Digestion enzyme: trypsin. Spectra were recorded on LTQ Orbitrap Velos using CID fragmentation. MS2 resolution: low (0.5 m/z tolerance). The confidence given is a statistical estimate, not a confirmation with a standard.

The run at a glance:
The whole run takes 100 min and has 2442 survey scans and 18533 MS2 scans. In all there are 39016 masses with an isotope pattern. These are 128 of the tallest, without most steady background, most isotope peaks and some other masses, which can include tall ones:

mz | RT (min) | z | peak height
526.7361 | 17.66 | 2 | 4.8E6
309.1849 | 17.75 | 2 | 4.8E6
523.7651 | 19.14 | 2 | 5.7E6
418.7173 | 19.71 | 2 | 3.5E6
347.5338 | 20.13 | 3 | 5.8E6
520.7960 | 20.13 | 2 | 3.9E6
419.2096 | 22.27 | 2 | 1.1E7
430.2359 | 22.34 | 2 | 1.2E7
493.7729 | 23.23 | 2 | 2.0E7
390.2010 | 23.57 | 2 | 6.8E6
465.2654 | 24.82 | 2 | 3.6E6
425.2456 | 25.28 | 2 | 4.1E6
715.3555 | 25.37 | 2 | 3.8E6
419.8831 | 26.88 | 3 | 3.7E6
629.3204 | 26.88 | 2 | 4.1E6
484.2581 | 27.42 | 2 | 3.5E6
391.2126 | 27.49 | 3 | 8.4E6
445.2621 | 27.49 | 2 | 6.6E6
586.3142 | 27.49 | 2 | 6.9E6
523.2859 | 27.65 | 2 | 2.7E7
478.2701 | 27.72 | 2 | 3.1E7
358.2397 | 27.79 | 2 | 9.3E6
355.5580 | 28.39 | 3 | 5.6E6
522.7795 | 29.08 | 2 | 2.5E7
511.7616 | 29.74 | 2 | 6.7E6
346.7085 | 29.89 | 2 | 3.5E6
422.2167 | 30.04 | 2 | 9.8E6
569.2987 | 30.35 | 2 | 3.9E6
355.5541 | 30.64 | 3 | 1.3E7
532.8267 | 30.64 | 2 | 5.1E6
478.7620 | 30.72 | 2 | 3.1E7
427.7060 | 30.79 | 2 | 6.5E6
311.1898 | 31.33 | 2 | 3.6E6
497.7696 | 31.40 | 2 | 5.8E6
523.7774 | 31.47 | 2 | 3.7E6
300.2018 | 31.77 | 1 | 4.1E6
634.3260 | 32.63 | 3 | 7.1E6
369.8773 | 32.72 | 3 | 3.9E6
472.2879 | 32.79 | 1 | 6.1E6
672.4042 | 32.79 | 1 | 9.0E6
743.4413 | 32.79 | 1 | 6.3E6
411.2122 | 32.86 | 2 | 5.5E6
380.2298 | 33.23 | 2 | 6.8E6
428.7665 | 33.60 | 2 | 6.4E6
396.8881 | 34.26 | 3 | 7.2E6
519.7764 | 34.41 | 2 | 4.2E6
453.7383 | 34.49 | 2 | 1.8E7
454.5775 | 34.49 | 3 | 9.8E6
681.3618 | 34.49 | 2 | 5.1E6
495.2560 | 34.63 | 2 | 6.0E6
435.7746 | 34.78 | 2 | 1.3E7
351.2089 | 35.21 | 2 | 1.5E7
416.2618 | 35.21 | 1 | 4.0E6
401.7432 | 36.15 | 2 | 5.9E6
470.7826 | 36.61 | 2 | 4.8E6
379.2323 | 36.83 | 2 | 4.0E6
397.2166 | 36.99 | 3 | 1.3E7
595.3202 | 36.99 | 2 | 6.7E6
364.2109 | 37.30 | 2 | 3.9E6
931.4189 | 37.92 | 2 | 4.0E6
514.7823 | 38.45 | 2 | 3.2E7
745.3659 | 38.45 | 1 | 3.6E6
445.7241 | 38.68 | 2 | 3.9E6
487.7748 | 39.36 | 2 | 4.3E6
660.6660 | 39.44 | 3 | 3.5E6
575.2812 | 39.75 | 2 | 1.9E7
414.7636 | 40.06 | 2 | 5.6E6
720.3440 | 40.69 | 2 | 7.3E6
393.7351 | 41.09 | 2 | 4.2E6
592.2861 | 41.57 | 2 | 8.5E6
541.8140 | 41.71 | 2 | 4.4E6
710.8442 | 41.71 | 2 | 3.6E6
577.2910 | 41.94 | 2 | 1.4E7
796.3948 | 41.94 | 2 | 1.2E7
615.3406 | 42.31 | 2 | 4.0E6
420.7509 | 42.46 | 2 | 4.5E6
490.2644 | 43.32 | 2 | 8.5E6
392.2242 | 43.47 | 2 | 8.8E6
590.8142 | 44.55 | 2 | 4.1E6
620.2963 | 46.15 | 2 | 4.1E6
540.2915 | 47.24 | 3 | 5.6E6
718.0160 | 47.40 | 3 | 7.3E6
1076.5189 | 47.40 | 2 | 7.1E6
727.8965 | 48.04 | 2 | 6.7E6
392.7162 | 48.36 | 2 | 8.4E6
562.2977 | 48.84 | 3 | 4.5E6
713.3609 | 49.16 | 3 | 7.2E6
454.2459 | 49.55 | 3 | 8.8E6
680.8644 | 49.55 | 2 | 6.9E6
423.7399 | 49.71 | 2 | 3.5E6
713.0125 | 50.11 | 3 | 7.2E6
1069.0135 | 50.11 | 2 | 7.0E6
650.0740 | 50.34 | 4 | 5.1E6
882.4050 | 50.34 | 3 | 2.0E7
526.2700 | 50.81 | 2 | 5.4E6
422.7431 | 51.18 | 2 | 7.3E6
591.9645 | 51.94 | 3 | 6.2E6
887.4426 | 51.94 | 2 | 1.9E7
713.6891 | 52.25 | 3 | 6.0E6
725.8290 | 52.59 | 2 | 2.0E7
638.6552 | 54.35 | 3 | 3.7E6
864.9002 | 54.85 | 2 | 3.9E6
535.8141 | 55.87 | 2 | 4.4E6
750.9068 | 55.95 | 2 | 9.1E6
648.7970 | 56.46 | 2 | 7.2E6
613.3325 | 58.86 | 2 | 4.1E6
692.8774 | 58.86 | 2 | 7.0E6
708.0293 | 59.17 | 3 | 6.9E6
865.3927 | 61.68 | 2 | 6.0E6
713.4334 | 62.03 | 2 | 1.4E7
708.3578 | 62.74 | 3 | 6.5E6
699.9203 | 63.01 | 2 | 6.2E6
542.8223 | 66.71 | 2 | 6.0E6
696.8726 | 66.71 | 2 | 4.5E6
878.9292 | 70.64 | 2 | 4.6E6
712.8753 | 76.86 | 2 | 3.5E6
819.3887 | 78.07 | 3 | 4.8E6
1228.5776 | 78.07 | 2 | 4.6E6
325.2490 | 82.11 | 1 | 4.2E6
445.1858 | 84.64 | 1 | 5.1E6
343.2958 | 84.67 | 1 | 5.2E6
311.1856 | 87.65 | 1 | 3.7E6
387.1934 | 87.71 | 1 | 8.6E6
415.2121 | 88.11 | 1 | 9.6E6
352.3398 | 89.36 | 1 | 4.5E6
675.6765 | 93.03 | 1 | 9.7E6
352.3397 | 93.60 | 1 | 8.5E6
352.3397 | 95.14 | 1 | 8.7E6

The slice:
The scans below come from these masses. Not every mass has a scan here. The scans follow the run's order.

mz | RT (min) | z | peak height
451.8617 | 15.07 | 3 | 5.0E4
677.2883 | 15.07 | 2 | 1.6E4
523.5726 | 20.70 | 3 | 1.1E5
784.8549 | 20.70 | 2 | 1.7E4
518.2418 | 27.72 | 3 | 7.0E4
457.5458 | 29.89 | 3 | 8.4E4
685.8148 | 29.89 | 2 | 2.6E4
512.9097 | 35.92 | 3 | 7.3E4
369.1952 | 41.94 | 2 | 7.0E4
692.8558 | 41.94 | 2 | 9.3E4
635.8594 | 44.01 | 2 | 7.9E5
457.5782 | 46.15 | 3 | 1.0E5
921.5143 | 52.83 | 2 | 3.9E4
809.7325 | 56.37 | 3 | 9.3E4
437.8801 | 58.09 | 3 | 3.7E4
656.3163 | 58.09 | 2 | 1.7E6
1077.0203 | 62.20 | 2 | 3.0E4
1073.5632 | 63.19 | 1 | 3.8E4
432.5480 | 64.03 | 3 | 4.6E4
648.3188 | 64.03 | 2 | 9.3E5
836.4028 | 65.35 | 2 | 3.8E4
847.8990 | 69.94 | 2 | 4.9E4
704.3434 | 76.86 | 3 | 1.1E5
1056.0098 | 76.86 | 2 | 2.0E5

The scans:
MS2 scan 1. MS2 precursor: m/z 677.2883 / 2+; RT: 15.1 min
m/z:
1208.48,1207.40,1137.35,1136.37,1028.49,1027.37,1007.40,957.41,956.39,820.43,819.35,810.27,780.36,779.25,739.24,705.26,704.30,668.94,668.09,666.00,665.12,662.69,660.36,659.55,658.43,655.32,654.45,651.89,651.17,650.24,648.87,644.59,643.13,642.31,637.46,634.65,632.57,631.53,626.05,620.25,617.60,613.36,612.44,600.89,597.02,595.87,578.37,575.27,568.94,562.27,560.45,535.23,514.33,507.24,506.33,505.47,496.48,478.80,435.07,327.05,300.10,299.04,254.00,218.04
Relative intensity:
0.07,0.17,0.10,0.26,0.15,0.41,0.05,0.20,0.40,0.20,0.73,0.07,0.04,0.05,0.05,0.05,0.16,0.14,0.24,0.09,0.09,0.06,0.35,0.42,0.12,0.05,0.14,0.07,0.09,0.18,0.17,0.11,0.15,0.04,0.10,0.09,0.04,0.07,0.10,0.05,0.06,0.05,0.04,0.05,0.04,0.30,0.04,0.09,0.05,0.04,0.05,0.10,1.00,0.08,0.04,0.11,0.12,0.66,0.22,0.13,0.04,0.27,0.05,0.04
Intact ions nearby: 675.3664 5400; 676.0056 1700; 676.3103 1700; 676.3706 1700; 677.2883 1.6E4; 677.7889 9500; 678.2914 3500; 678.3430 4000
Peak identities:
- 218.04: y(2) +AK
- 575.27: y(5) +NNE
- 704.30: y(6) +E
- 819.35: y(7) +D
- 956.39: y(8) +H
- 478.80: y(8)++
- 1027.37: y(9) +A
- 514.33: y(9)++
- 595.87: y(10)++ +Y
- 327.05: b(2) +YY
- 535.23: b(4) +AH
- 650.24: b(5) +D
- 779.25: b(6) +E
- 1007.40: b(8) +NN
- 1136.37: b(9) +E
- 1207.40: b(10) +A
- 299.04: a(2)
- 507.24: a(4)
- 668.09: parent-H2O++
- 651.17: b(5) isotope
- 705.26: y(6) isotope
- 820.43: y(7) isotope
- 957.41: y(8) isotope
- 1028.49: y(9) isotope
- 1137.35: b(9) isotope
- 1208.48: b(10) isotope
Top hit: YYAHDENNEAK
Estimated probability: 0.99

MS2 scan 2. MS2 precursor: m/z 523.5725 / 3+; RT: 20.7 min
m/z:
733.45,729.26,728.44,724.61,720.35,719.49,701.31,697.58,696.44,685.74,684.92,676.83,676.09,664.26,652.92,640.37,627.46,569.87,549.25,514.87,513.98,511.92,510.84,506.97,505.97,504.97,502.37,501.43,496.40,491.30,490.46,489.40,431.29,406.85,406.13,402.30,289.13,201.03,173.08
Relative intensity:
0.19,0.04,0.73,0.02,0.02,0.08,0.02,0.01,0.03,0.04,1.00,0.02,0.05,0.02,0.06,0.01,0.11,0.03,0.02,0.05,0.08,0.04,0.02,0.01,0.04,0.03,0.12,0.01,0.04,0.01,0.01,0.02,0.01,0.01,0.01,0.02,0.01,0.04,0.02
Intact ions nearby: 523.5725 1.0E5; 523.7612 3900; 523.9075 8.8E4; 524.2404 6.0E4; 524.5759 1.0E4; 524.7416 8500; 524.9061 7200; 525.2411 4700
Peak identities:
- 402.30: y(3) +INR
- 549.25: y(4) +M(+15.99)
- 664.26: y(5) +D
- 505.97: y(8)++ +AQM(+15.99)
- 569.87: y(9)++ +K
- 627.46: y(10)++ +D
- 684.92: y(11)++ +D
- 728.44: y(12)++ +S
- 201.03: b(2) +LS
- 510.84: b(9)++
- 173.08: a(2)
Top hit: LSDDKAQM(+15.99)DM(+15.99)INR
Estimated probability: 0.99

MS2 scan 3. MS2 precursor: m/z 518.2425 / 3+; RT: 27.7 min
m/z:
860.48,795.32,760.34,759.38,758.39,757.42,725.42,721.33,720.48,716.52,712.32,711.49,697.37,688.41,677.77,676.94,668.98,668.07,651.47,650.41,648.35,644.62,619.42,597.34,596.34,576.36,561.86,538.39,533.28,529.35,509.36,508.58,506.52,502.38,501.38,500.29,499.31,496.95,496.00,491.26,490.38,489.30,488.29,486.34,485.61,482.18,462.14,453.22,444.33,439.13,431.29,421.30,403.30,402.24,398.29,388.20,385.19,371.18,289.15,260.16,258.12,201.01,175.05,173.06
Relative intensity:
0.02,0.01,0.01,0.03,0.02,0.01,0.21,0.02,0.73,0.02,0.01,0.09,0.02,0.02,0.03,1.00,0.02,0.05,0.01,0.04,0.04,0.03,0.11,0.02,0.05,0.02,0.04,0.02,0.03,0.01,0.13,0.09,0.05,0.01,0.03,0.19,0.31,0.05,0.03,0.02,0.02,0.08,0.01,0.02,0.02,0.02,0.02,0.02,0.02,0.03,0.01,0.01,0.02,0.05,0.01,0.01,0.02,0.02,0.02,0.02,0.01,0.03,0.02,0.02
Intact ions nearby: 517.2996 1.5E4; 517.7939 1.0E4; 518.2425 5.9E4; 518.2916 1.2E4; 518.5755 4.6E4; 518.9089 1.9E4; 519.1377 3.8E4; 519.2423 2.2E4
Against scan 2, the neutral mass is about 15.99 Da lighter. Recurring here: scan 2's b(2) and y(3). Shifted by that mass, divided by the ion's charge: that scan's y(4) to 533.28, y(5) to 648.35, y(9)++ to 561.86, y(10)++ to 619.42, y(11)++ to 676.94.
Peak identities:
- 402.24: y(3) +INR
- 533.28: y(4) +M
- 648.35: y(5) +D
- 561.86: y(9)++
- 619.42: y(10)++ +D
- 676.94: y(11)++ +D
- 720.48: y(12)++ +S
- 201.01: b(2) +LS
- 758.39: b(7)
- 385.19: y(3)-NH3
- 711.49: y(12)-H2O++
- 403.30: y(3) isotope
Top hit: LSDDKAQM(+15.99)DMINR
Estimated probability: 0.99

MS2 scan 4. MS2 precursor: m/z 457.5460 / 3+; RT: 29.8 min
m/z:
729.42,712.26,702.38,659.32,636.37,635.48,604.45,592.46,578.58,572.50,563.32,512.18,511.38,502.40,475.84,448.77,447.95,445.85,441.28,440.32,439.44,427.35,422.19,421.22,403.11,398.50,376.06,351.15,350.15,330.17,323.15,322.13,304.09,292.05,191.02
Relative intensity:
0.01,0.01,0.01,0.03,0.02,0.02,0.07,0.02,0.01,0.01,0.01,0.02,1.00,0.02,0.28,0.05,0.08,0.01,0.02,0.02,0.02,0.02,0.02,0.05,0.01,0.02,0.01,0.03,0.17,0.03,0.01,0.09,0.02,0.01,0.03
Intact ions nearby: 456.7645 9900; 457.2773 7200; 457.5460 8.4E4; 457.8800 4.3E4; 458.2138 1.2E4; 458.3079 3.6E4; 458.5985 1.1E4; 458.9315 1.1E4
Peak identities:
- 659.32: y(7)
- 330.17: y(7)++
- 475.84: y(10)++ +PGH
- 511.38: y(11)++ +A
- 604.45: y(12)++ +W
- 350.15: b(2) +YW
- 421.22: b(3) +A
- 502.40: y(11)-H2O++
- 322.13: a(2)
- 351.15: b(2) isotope
- 422.19: b(3) isotope
Top hit: YWAPGHPAN(+0.98)GSGR
Estimated probability: 0.90

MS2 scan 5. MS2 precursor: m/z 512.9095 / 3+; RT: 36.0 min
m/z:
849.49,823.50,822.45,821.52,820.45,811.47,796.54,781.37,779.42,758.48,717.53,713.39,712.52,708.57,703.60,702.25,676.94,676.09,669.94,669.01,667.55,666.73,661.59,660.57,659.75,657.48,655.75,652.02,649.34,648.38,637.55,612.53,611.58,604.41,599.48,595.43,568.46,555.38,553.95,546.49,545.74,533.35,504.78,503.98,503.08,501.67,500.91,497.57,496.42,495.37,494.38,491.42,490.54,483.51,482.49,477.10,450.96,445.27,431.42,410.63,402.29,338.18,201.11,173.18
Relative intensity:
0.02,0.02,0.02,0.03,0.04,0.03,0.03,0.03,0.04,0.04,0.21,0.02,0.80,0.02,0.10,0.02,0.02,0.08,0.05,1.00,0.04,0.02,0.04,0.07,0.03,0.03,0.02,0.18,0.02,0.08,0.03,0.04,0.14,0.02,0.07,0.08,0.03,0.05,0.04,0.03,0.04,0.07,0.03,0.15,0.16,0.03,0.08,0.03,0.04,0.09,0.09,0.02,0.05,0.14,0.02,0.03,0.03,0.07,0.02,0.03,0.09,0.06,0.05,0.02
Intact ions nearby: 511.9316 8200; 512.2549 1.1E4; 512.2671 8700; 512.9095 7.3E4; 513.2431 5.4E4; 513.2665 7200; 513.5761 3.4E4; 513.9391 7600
Against scan 3, the neutral mass is about 16.00 Da lighter. Shared peaks include that scan's b(2), b(7), y(3), y(4) and y(5). Moved by the same mass, divided by the ion's charge: scan 3's y(10)++ to 611.58, y(11)++ to 669.01, y(12)++ to 712.52.
Peak identities:
- 402.29: y(3) +INR
- 533.35: y(4) +M
- 648.38: y(5) +D
- 779.42: y(6) +M
- 611.58: y(10)++
- 669.01: y(11)++ +D
- 712.52: y(12)++ +S
- 201.11: b(2) +LS
- 758.48: b(7)
- 503.08: b(9)++ +MD
- 703.60: y(12)-H2O++
- 173.18: a(2)
- 649.34: y(5) isotope
Top hit: LSDDKAQMDMINR
Estimated probability: 0.99

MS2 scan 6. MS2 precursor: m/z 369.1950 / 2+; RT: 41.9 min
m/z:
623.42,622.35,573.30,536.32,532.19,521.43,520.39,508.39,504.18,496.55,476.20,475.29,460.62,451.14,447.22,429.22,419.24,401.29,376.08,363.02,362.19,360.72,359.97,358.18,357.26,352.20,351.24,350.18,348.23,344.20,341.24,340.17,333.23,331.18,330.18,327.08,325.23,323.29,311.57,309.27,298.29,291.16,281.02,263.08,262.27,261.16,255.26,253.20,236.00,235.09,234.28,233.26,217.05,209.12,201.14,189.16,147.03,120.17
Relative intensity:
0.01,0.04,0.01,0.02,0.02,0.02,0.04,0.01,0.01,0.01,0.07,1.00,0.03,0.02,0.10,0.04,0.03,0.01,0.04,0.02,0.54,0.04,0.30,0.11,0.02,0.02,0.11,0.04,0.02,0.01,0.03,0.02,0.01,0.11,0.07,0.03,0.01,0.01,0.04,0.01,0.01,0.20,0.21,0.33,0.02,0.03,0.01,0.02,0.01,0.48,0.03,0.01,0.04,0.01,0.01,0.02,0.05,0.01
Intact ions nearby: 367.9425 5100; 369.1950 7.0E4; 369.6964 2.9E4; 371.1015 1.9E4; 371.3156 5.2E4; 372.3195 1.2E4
Peak identities:
- 147.03: y(1) +K
- 234.28: y(2) +S
- 291.16: y(3) +G
- 362.19: y(4) +A
- 475.29: y(5) +L
- 622.35: y(6) +F
- 263.08: b(2) +N(+0.98)F
- 376.08: b(3) +L
- 447.22: b(4) +A
- 217.05: y(2)-NH3
- 358.18: b(3)-H2O
- 429.22: b(4)-H2O
- 235.09: a(2)
- 419.24: a(4)
- 359.97: parent-H2O++
- 363.02: y(4) isotope
- 623.42: y(6) isotope
Top hit: N(+0.98)FLAGSK
Estimated probability: 0.99

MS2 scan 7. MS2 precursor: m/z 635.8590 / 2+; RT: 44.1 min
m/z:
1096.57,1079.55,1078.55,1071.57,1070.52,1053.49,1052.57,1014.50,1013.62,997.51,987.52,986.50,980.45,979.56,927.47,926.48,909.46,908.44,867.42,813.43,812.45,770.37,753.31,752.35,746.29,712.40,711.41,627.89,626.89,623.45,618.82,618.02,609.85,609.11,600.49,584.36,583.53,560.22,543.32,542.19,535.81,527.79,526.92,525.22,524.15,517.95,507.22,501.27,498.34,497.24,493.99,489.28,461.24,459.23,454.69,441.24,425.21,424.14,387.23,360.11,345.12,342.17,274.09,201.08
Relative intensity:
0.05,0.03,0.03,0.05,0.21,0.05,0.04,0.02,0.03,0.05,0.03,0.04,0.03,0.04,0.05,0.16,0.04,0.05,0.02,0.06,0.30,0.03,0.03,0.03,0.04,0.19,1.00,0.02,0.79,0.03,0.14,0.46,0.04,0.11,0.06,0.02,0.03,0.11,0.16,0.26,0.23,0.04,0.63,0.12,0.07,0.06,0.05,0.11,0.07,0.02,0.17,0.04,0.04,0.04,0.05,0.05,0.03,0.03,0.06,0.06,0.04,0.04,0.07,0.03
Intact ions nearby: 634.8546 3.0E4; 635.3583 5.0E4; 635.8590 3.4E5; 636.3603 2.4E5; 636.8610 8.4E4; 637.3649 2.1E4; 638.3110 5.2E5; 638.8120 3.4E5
Peak identities:
- 274.09: y(2) +VR
- 387.23: y(3) +I
- 501.27: y(4) +N
- 711.41: y(6) +PI
- 812.45: y(7) +T
- 926.48: y(8) +N
- 1013.62: y(9) +S
- 507.22: y(9)++
- 1070.52: y(10) +G
- 535.81: y(10)++
- 201.08: b(2) +SL
- 345.12: b(4) +GS
- 459.23: b(5) +N
- 560.22: b(6) +T
- 770.37: b(8) +PI
- 997.51: b(10) +NI
- 1096.57: b(11) +V
- 908.44: y(8)-H2O
- 1052.57: y(10)-H2O
- 1053.49: y(10)-NH3
- 526.92: y(10)-H2O++
- 441.24: b(5)-H2O
- 542.19: b(6)-H2O
- 752.35: b(8)-H2O
- 867.42: b(9)-NH3
- 979.56: b(10)-H2O
- 1078.55: b(11)-H2O
- 626.89: parent-H2O++
- 712.40: y(6) isotope
- 813.43: y(7) isotope
- 927.47: y(8) isotope
- 1014.50: y(9) isotope
- 1071.57: y(10) isotope
Top hit: SLGSNTPINIVR
Estimated probability: 0.99

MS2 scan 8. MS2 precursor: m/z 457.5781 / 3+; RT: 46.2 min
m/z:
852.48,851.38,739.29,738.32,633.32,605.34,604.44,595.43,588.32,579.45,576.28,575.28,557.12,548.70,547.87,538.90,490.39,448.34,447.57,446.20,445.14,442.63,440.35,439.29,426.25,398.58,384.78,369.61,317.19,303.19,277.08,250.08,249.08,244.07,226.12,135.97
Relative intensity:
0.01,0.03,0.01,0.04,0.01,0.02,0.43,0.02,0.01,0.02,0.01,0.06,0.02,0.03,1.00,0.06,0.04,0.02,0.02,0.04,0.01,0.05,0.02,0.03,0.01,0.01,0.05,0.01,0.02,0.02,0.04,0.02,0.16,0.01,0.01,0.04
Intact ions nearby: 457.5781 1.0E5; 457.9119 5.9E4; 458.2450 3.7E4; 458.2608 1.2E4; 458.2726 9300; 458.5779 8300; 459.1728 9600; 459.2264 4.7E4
Peak identities:
- 446.20: y(4)
- 575.28: y(5) +E
- 738.32: y(6) +Y
- 851.38: y(7) +L
- 490.39: y(8)++ +K
- 547.87: y(9)++ +D
- 604.44: y(10)++ +L
- 277.08: b(2) +YL
- 633.32: b(5) +DKL
- 538.90: y(9)-H2O++
- 595.43: y(10)-H2O++
- 249.08: a(2)
- 576.28: y(5) isotope
- 739.29: y(6) isotope
- 852.48: y(7) isotope
Top hit: YLDKLYEEGIK
Estimated probability: 0.99

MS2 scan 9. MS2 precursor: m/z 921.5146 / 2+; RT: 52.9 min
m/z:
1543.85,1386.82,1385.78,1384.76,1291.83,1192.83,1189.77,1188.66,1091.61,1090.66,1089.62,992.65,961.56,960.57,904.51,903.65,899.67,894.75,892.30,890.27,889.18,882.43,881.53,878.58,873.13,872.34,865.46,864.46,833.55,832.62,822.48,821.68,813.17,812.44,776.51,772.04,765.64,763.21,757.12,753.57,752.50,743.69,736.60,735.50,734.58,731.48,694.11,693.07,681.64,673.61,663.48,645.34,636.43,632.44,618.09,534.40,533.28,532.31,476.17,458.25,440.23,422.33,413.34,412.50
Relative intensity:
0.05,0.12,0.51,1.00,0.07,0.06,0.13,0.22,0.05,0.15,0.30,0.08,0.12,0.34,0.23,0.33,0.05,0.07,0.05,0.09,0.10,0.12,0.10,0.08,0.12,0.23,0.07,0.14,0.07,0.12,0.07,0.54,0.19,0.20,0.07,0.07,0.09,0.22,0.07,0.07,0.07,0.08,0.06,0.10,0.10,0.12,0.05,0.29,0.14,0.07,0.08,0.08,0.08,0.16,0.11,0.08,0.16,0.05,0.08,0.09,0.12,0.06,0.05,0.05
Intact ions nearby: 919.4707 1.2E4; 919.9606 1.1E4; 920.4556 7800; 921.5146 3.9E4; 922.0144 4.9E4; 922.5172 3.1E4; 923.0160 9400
Peak identities:
- 476.17: y(4)
- 533.28: y(5) +G
- 632.44: y(6) +V
- 731.48: y(7) +V
- 832.62: y(8) +T
- 903.65: y(9) +A
- 960.57: y(10) +G
- 1089.62: y(11) +E
- 1188.66: y(12) +V
- 1384.76: y(14) +PV
- 693.07: y(14)++
- 743.69: y(15)++ +T
- 772.04: y(16)++ +G
- 821.68: y(17)++ +V
- 458.25: b(5)
- 882.43: b(9)
- 812.44: y(17)-H2O++
- 440.23: b(5)-H2O
- 636.43: b(7)-H2O
- 864.46: b(9)-H2O
- 992.65: b(11)-H2O
- 1192.83: b(13)-H2O
- 1291.83: b(14)-H2O
- 534.40: y(5) isotope
- 833.55: y(8) isotope
- 865.46: b(9)-H2O isotope
- 904.51: y(9) isotope
- 961.56: y(10) isotope
- 1090.66: y(11) isotope
- 1189.77: y(12) isotope
- 1385.78: y(14) isotope
Top hit: TVVGTPVVEGATVVGTVEK
Estimated probability: 0.99

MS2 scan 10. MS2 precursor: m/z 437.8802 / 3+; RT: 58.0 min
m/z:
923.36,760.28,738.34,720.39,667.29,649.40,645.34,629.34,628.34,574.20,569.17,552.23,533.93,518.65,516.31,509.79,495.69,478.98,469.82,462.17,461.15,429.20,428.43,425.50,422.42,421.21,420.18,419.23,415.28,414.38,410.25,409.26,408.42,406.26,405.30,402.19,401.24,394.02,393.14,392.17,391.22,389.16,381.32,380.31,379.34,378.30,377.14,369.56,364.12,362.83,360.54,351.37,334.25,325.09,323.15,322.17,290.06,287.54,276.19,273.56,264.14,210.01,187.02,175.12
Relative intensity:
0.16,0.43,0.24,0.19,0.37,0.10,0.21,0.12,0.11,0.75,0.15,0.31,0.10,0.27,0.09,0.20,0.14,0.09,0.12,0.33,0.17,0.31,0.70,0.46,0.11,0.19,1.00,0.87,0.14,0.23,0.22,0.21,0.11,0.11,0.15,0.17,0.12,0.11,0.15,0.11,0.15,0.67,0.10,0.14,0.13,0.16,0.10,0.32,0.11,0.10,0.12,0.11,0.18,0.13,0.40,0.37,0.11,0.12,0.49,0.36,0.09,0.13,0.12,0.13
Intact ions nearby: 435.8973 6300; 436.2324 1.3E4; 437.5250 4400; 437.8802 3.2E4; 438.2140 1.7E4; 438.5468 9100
Peak identities:
- 175.12: y(1) +R
- 276.19: y(2) +T
- 389.16: y(3) +L
- 552.23: y(4) +Y
- 667.29: y(5) +D
- 334.25: y(5)++
- 738.34: y(6) +A
- 369.56: y(6)++
- 364.12: b(3) +M(+15.99)TD
- 461.15: b(4) +P
- 574.20: b(5) +I
- 287.54: b(5)++
- 645.34: b(6) +A
- 323.15: b(6)++
- 760.28: b(7) +D
- 923.36: b(8) +Y
- 462.17: b(8)++
- 518.65: b(9)++ +L
- 569.17: b(10)++ +T
Top hit: M(+15.99)TDPIADYLTR
Estimated probability: 0.99

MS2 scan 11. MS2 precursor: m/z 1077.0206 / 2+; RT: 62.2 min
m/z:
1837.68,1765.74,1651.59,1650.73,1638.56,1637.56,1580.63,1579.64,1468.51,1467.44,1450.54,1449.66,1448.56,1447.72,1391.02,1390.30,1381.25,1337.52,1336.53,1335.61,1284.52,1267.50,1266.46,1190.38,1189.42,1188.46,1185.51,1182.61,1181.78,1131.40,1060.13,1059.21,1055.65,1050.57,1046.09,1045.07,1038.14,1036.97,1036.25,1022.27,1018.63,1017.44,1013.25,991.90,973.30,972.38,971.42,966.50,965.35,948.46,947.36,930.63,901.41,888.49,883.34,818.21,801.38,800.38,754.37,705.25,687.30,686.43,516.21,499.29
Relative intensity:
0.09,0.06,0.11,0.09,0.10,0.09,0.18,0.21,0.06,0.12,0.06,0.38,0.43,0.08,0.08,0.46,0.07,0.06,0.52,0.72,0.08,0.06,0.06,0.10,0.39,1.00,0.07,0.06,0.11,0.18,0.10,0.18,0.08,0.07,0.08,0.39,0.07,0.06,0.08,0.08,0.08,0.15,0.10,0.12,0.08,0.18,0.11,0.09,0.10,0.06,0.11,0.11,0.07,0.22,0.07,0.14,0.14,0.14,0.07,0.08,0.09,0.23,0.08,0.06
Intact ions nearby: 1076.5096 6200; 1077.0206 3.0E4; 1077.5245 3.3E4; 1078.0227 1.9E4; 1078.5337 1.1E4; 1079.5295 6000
Peak identities: no assignments
Top hit: none found

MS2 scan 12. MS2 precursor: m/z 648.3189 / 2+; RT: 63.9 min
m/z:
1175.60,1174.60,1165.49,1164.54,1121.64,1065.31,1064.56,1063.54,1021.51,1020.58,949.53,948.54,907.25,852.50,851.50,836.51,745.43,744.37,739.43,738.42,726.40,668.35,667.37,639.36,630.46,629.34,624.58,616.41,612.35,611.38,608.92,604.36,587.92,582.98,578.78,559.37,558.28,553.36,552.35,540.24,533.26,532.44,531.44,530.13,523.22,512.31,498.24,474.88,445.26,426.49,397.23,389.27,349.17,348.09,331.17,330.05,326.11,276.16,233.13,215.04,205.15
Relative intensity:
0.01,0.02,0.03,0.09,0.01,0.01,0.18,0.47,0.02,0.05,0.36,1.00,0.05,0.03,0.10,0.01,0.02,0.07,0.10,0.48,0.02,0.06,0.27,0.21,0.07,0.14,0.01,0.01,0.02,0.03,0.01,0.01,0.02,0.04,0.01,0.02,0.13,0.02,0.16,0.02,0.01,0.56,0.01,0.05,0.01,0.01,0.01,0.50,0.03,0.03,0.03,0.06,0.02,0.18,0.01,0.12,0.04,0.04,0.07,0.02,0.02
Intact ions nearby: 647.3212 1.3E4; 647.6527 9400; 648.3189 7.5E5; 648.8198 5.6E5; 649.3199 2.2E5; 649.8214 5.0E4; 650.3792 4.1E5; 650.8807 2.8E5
Against scan 10, this peptide measures about 16.00 Da lighter. Recurring here: scan 10's y(2), y(3), y(4), y(5) and y(6). Moved by the same mass: scan 10's b(3) to 348.09, b(4) to 445.26, b(5) to 558.28, b(6) to 629.34, b(7) to 744.37.
Peak identities:
- 276.16: y(2) +TR
- 389.27: y(3) +L
- 552.35: y(4) +Y
- 667.37: y(5) +D
- 738.42: y(6) +A
- 851.50: y(7) +I
- 426.49: y(7)++
- 948.54: y(8) +P
- 474.88: y(8)++
- 1063.54: y(9) +D
- 532.44: y(9)++
- 1164.54: y(10) +T
- 582.98: y(10)++
- 233.13: b(2) +MT
- 348.09: b(3) +D
- 445.26: b(4) +P
- 558.28: b(5) +I
- 629.34: b(6) +A
- 744.37: b(7) +D
- 1020.58: b(9) +YL
- 215.04: b(2)-H2O
- 330.05: b(3)-H2O
- 540.24: b(5)-H2O
- 611.38: b(6)-H2O
- 205.15: a(2)
- 639.36: parent-H2O++
- 553.36: y(4) isotope
- 559.37: b(5) isotope
- 630.46: b(6) isotope
- 668.35: y(5) isotope
- 739.43: y(6) isotope
- 745.43: b(7) isotope
- 852.50: y(7) isotope
- 949.53: y(8) isotope
- 1021.51: b(9) isotope
- 1064.56: y(9) isotope
- 1165.49: y(10) isotope
Top hit: MTDPIADYLTR
Estimated probability: 0.99

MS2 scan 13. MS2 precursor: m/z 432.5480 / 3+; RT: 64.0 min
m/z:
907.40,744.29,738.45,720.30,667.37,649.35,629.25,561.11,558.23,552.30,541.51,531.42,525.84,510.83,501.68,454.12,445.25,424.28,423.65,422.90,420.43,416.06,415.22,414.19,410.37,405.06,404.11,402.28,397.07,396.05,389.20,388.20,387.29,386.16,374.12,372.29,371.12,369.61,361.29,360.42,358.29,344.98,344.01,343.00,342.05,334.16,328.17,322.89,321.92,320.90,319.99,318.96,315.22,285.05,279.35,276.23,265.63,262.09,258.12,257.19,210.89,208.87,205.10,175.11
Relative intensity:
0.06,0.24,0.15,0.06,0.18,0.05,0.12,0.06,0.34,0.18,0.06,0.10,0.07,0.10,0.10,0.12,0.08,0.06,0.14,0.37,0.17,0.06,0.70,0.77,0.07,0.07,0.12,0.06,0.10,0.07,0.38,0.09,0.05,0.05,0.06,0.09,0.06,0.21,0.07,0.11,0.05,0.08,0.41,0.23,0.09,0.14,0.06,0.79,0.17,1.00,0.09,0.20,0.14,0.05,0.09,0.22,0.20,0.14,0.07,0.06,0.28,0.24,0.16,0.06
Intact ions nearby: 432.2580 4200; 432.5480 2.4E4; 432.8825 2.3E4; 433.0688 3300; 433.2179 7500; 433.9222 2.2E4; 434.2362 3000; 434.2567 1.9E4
The same neutral mass as scan 12, at another charge and at about the same time. Recurring here: that scan's b(5), b(6), b(7), y(2), y(3), y(4), y(5) and y(6).
Peak identities:
- 175.11: y(1) +R
- 276.23: y(2) +T
- 389.20: y(3) +L
- 552.30: y(4) +Y
- 667.37: y(5) +D
- 334.16: y(5)++
- 738.45: y(6) +A
- 369.61: y(6)++
- 558.23: b(5)
- 629.25: b(6) +A
- 315.22: b(6)++
- 744.29: b(7) +D
- 907.40: b(8) +Y
- 454.12: b(8)++
- 510.83: b(9)++ +L
- 258.12: y(2)-H2O
- 649.35: y(5)-H2O
- 501.68: b(9)-H2O++
- 205.10: a(2)
- 445.25: b(4) or b(8)-H2O++
Top hit: MTDPIADYLTR
Estimated probability: 0.99

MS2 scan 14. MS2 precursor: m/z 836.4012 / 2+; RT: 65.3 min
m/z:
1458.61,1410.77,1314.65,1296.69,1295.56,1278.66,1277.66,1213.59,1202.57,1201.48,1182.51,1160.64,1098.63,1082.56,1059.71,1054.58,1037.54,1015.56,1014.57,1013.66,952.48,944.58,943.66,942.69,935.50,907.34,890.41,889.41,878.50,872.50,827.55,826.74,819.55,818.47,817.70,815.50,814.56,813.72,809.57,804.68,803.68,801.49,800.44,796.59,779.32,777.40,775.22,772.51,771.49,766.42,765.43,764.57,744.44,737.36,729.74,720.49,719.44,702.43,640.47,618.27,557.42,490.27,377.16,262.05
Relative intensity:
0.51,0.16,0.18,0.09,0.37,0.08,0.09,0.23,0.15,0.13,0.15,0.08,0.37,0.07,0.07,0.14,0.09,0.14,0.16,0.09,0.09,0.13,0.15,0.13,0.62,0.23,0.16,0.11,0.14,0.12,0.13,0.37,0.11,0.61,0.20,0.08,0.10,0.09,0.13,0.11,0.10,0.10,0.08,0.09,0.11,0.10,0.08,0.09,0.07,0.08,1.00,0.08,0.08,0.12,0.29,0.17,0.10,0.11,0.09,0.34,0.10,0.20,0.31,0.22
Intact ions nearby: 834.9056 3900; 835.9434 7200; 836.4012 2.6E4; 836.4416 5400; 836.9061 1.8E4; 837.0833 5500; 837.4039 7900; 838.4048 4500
Peak identities:
- 262.05: y(2) +SR
- 377.16: y(3) +N(+0.98)
- 490.27: y(4) +I
- 618.27: y(5) +Q
- 765.43: y(6) +F
- 878.50: y(7) +I
- 935.50: y(8) +G
- 1098.63: y(9) +Y
- 1213.59: y(10) +D
- 1314.65: y(11) +T
- 1458.61: y(13) +GS
- 779.32: y(14)++ +V
- 737.36: b(7)
- 907.34: b(9) +GI
- 1054.58: b(10) +F
- 1182.51: b(11) +Q
- 1295.56: b(12) +I
- 1410.77: b(13) +N(+0.98)
- 777.40: b(8)-NH3
- 889.41: b(9)-H2O
- 890.41: b(9)-NH3
- 1037.54: b(10)-NH3
- 1277.66: b(12)-H2O
- 766.42: y(6) isotope
- 1296.69: b(12) isotope
Top hit: NVGSTDYGIFQIN(+0.98)SR
Estimated probability: 0.99

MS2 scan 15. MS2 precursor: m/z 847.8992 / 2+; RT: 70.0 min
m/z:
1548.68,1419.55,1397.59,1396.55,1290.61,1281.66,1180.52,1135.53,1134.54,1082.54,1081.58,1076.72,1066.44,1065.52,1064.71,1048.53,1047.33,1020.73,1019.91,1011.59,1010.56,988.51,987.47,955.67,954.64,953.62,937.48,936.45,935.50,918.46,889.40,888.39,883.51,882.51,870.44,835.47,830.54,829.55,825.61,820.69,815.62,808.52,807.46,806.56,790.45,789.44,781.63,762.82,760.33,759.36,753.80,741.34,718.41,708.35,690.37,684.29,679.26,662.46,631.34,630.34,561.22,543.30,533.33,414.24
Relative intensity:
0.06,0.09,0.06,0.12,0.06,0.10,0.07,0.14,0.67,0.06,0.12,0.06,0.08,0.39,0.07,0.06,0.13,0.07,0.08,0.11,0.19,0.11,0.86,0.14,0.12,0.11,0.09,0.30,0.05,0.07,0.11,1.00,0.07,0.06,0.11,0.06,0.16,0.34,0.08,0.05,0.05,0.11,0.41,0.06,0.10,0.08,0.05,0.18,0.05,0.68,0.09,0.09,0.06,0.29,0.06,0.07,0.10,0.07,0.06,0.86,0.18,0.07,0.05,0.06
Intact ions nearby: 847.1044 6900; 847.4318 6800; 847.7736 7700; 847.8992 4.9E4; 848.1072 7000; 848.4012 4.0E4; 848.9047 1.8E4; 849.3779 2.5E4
Peak identities:
- 630.34: y(5)
- 759.36: y(6) +E
- 888.39: y(7) +E
- 987.47: y(8) +V
- 1134.54: y(9) +F
- 1281.66: y(10) +F
- 1396.55: y(11) +D
- 762.82: y(12)++ +Q
- 414.24: b(4)
- 561.22: b(5) +F
- 708.35: b(6) +F
- 807.46: b(7) +V
- 936.45: b(8) +E
- 1065.52: b(9) +E
- 1290.61: b(11) +PQ
- 1419.55: b(12) +E
- 1548.68: b(13) +E
- 741.34: y(6)-H2O
- 870.44: y(7)-H2O
- 753.80: y(12)-H2O++
- 543.30: b(5)-H2O
- 690.37: b(6)-H2O
- 789.44: b(7)-H2O
- 790.45: b(7)-NH3
- 918.46: b(8)-H2O
- 631.34: y(5) isotope
- 760.33: y(6) isotope
- 808.52: b(7) isotope
- 889.40: y(7) isotope
- 937.48: b(8) isotope
- 988.51: y(8) isotope
- 1066.44: b(9) isotope
- 1135.53: y(9) isotope
- 1397.59: y(11) isotope
Top hit: GLQDFFVEEPQEEK
Estimated probability: 0.99

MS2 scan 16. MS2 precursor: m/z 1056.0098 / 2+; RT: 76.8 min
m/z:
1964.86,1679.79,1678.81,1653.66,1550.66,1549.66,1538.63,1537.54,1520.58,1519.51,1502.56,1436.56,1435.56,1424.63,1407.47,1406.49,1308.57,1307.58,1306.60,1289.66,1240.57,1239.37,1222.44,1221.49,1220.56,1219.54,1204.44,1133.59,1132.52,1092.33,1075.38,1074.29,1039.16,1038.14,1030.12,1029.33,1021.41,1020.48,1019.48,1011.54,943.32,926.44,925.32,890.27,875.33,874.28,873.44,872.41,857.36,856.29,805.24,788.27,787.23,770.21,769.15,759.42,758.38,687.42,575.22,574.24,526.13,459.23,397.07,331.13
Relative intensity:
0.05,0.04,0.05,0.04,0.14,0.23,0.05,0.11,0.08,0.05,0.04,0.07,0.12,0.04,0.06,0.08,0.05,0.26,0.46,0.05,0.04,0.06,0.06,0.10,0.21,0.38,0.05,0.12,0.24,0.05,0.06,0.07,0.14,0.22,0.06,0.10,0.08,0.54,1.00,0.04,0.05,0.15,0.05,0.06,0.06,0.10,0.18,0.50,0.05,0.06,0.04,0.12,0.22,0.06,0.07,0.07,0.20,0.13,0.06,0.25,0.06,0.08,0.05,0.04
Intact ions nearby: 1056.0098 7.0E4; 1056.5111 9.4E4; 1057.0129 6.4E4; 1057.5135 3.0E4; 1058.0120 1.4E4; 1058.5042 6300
Peak identities:
- 331.13: y(3) +AIK
- 459.23: y(4) +Q
- 574.24: y(5) +D
- 687.42: y(6) +I
- 758.38: y(7) +A
- 872.41: y(8) +N
- 1019.48: y(9) +F
- 1132.52: y(10) +I
- 1219.54: y(11) +S
- 1306.60: y(12) +S
- 1435.56: y(13) +E
- 1549.66: y(14) +N
- 1678.81: y(15) +E
- 890.27: y(16)++ +T
- 805.24: b(7)
- 1092.33: b(10) +SSI
- 1239.37: b(11) +F
- 1424.63: b(13) +NA
- 1537.54: b(14) +I
- 1289.66: y(12)-NH3
- 787.23: b(7)-H2O
- 1074.29: b(10)-H2O
- 1406.49: b(13)-H2O
- 1519.51: b(14)-H2O
- 1520.58: b(14)-NH3
- 575.22: y(5) isotope
- 759.42: y(7) isotope
- 873.44: y(8) isotope
- 1020.48: y(9) isotope
- 1133.59: y(10) isotope
- 1220.56: y(11) isotope
- 1240.57: b(11) isotope
- 1307.58: y(12) isotope
- 1436.56: y(13) isotope
- 1538.63: b(14) isotope
- 1550.66: y(14) isotope
- 1679.79: y(15) isotope
Top hit: ETTTENESSIFNAIDQAIK
Estimated probability: 0.99

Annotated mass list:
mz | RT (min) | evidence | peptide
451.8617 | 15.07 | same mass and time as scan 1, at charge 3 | YYAHDENNEAK
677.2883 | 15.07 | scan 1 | YYAHDENNEAK
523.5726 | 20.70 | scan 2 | LSDDKAQM(+15.99)DM(+15.99)INR
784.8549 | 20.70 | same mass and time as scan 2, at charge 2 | LSDDKAQM(+15.99)DM(+15.99)INR
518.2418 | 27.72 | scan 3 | LSDDKAQM(+15.99)DMINR
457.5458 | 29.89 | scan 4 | YWAPGHPAN(+0.98)GSGR
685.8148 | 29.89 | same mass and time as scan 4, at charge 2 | YWAPGHPAN(+0.98)GSGR
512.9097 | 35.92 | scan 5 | LSDDKAQMDMINR
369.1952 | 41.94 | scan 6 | N(+0.98)FLAGSK
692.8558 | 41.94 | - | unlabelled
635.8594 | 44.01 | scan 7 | SLGSNTPINIVR
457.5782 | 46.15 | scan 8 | YLDKLYEEGIK
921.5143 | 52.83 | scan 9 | TVVGTPVVEGATVVGTVEK
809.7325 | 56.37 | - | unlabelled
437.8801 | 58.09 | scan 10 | M(+15.99)TDPIADYLTR
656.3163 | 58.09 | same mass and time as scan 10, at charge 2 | M(+15.99)TDPIADYLTR
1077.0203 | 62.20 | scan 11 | unlabelled
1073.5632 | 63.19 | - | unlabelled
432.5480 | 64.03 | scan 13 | MTDPIADYLTR
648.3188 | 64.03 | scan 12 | MTDPIADYLTR
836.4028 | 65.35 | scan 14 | NVGSTDYGIFQIN(+0.98)SR
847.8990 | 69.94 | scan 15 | GLQDFFVEEPQEEK
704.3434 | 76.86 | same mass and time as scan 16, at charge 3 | ETTTENESSIFNAIDQAIK
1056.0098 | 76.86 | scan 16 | ETTTENESSIFNAIDQAIK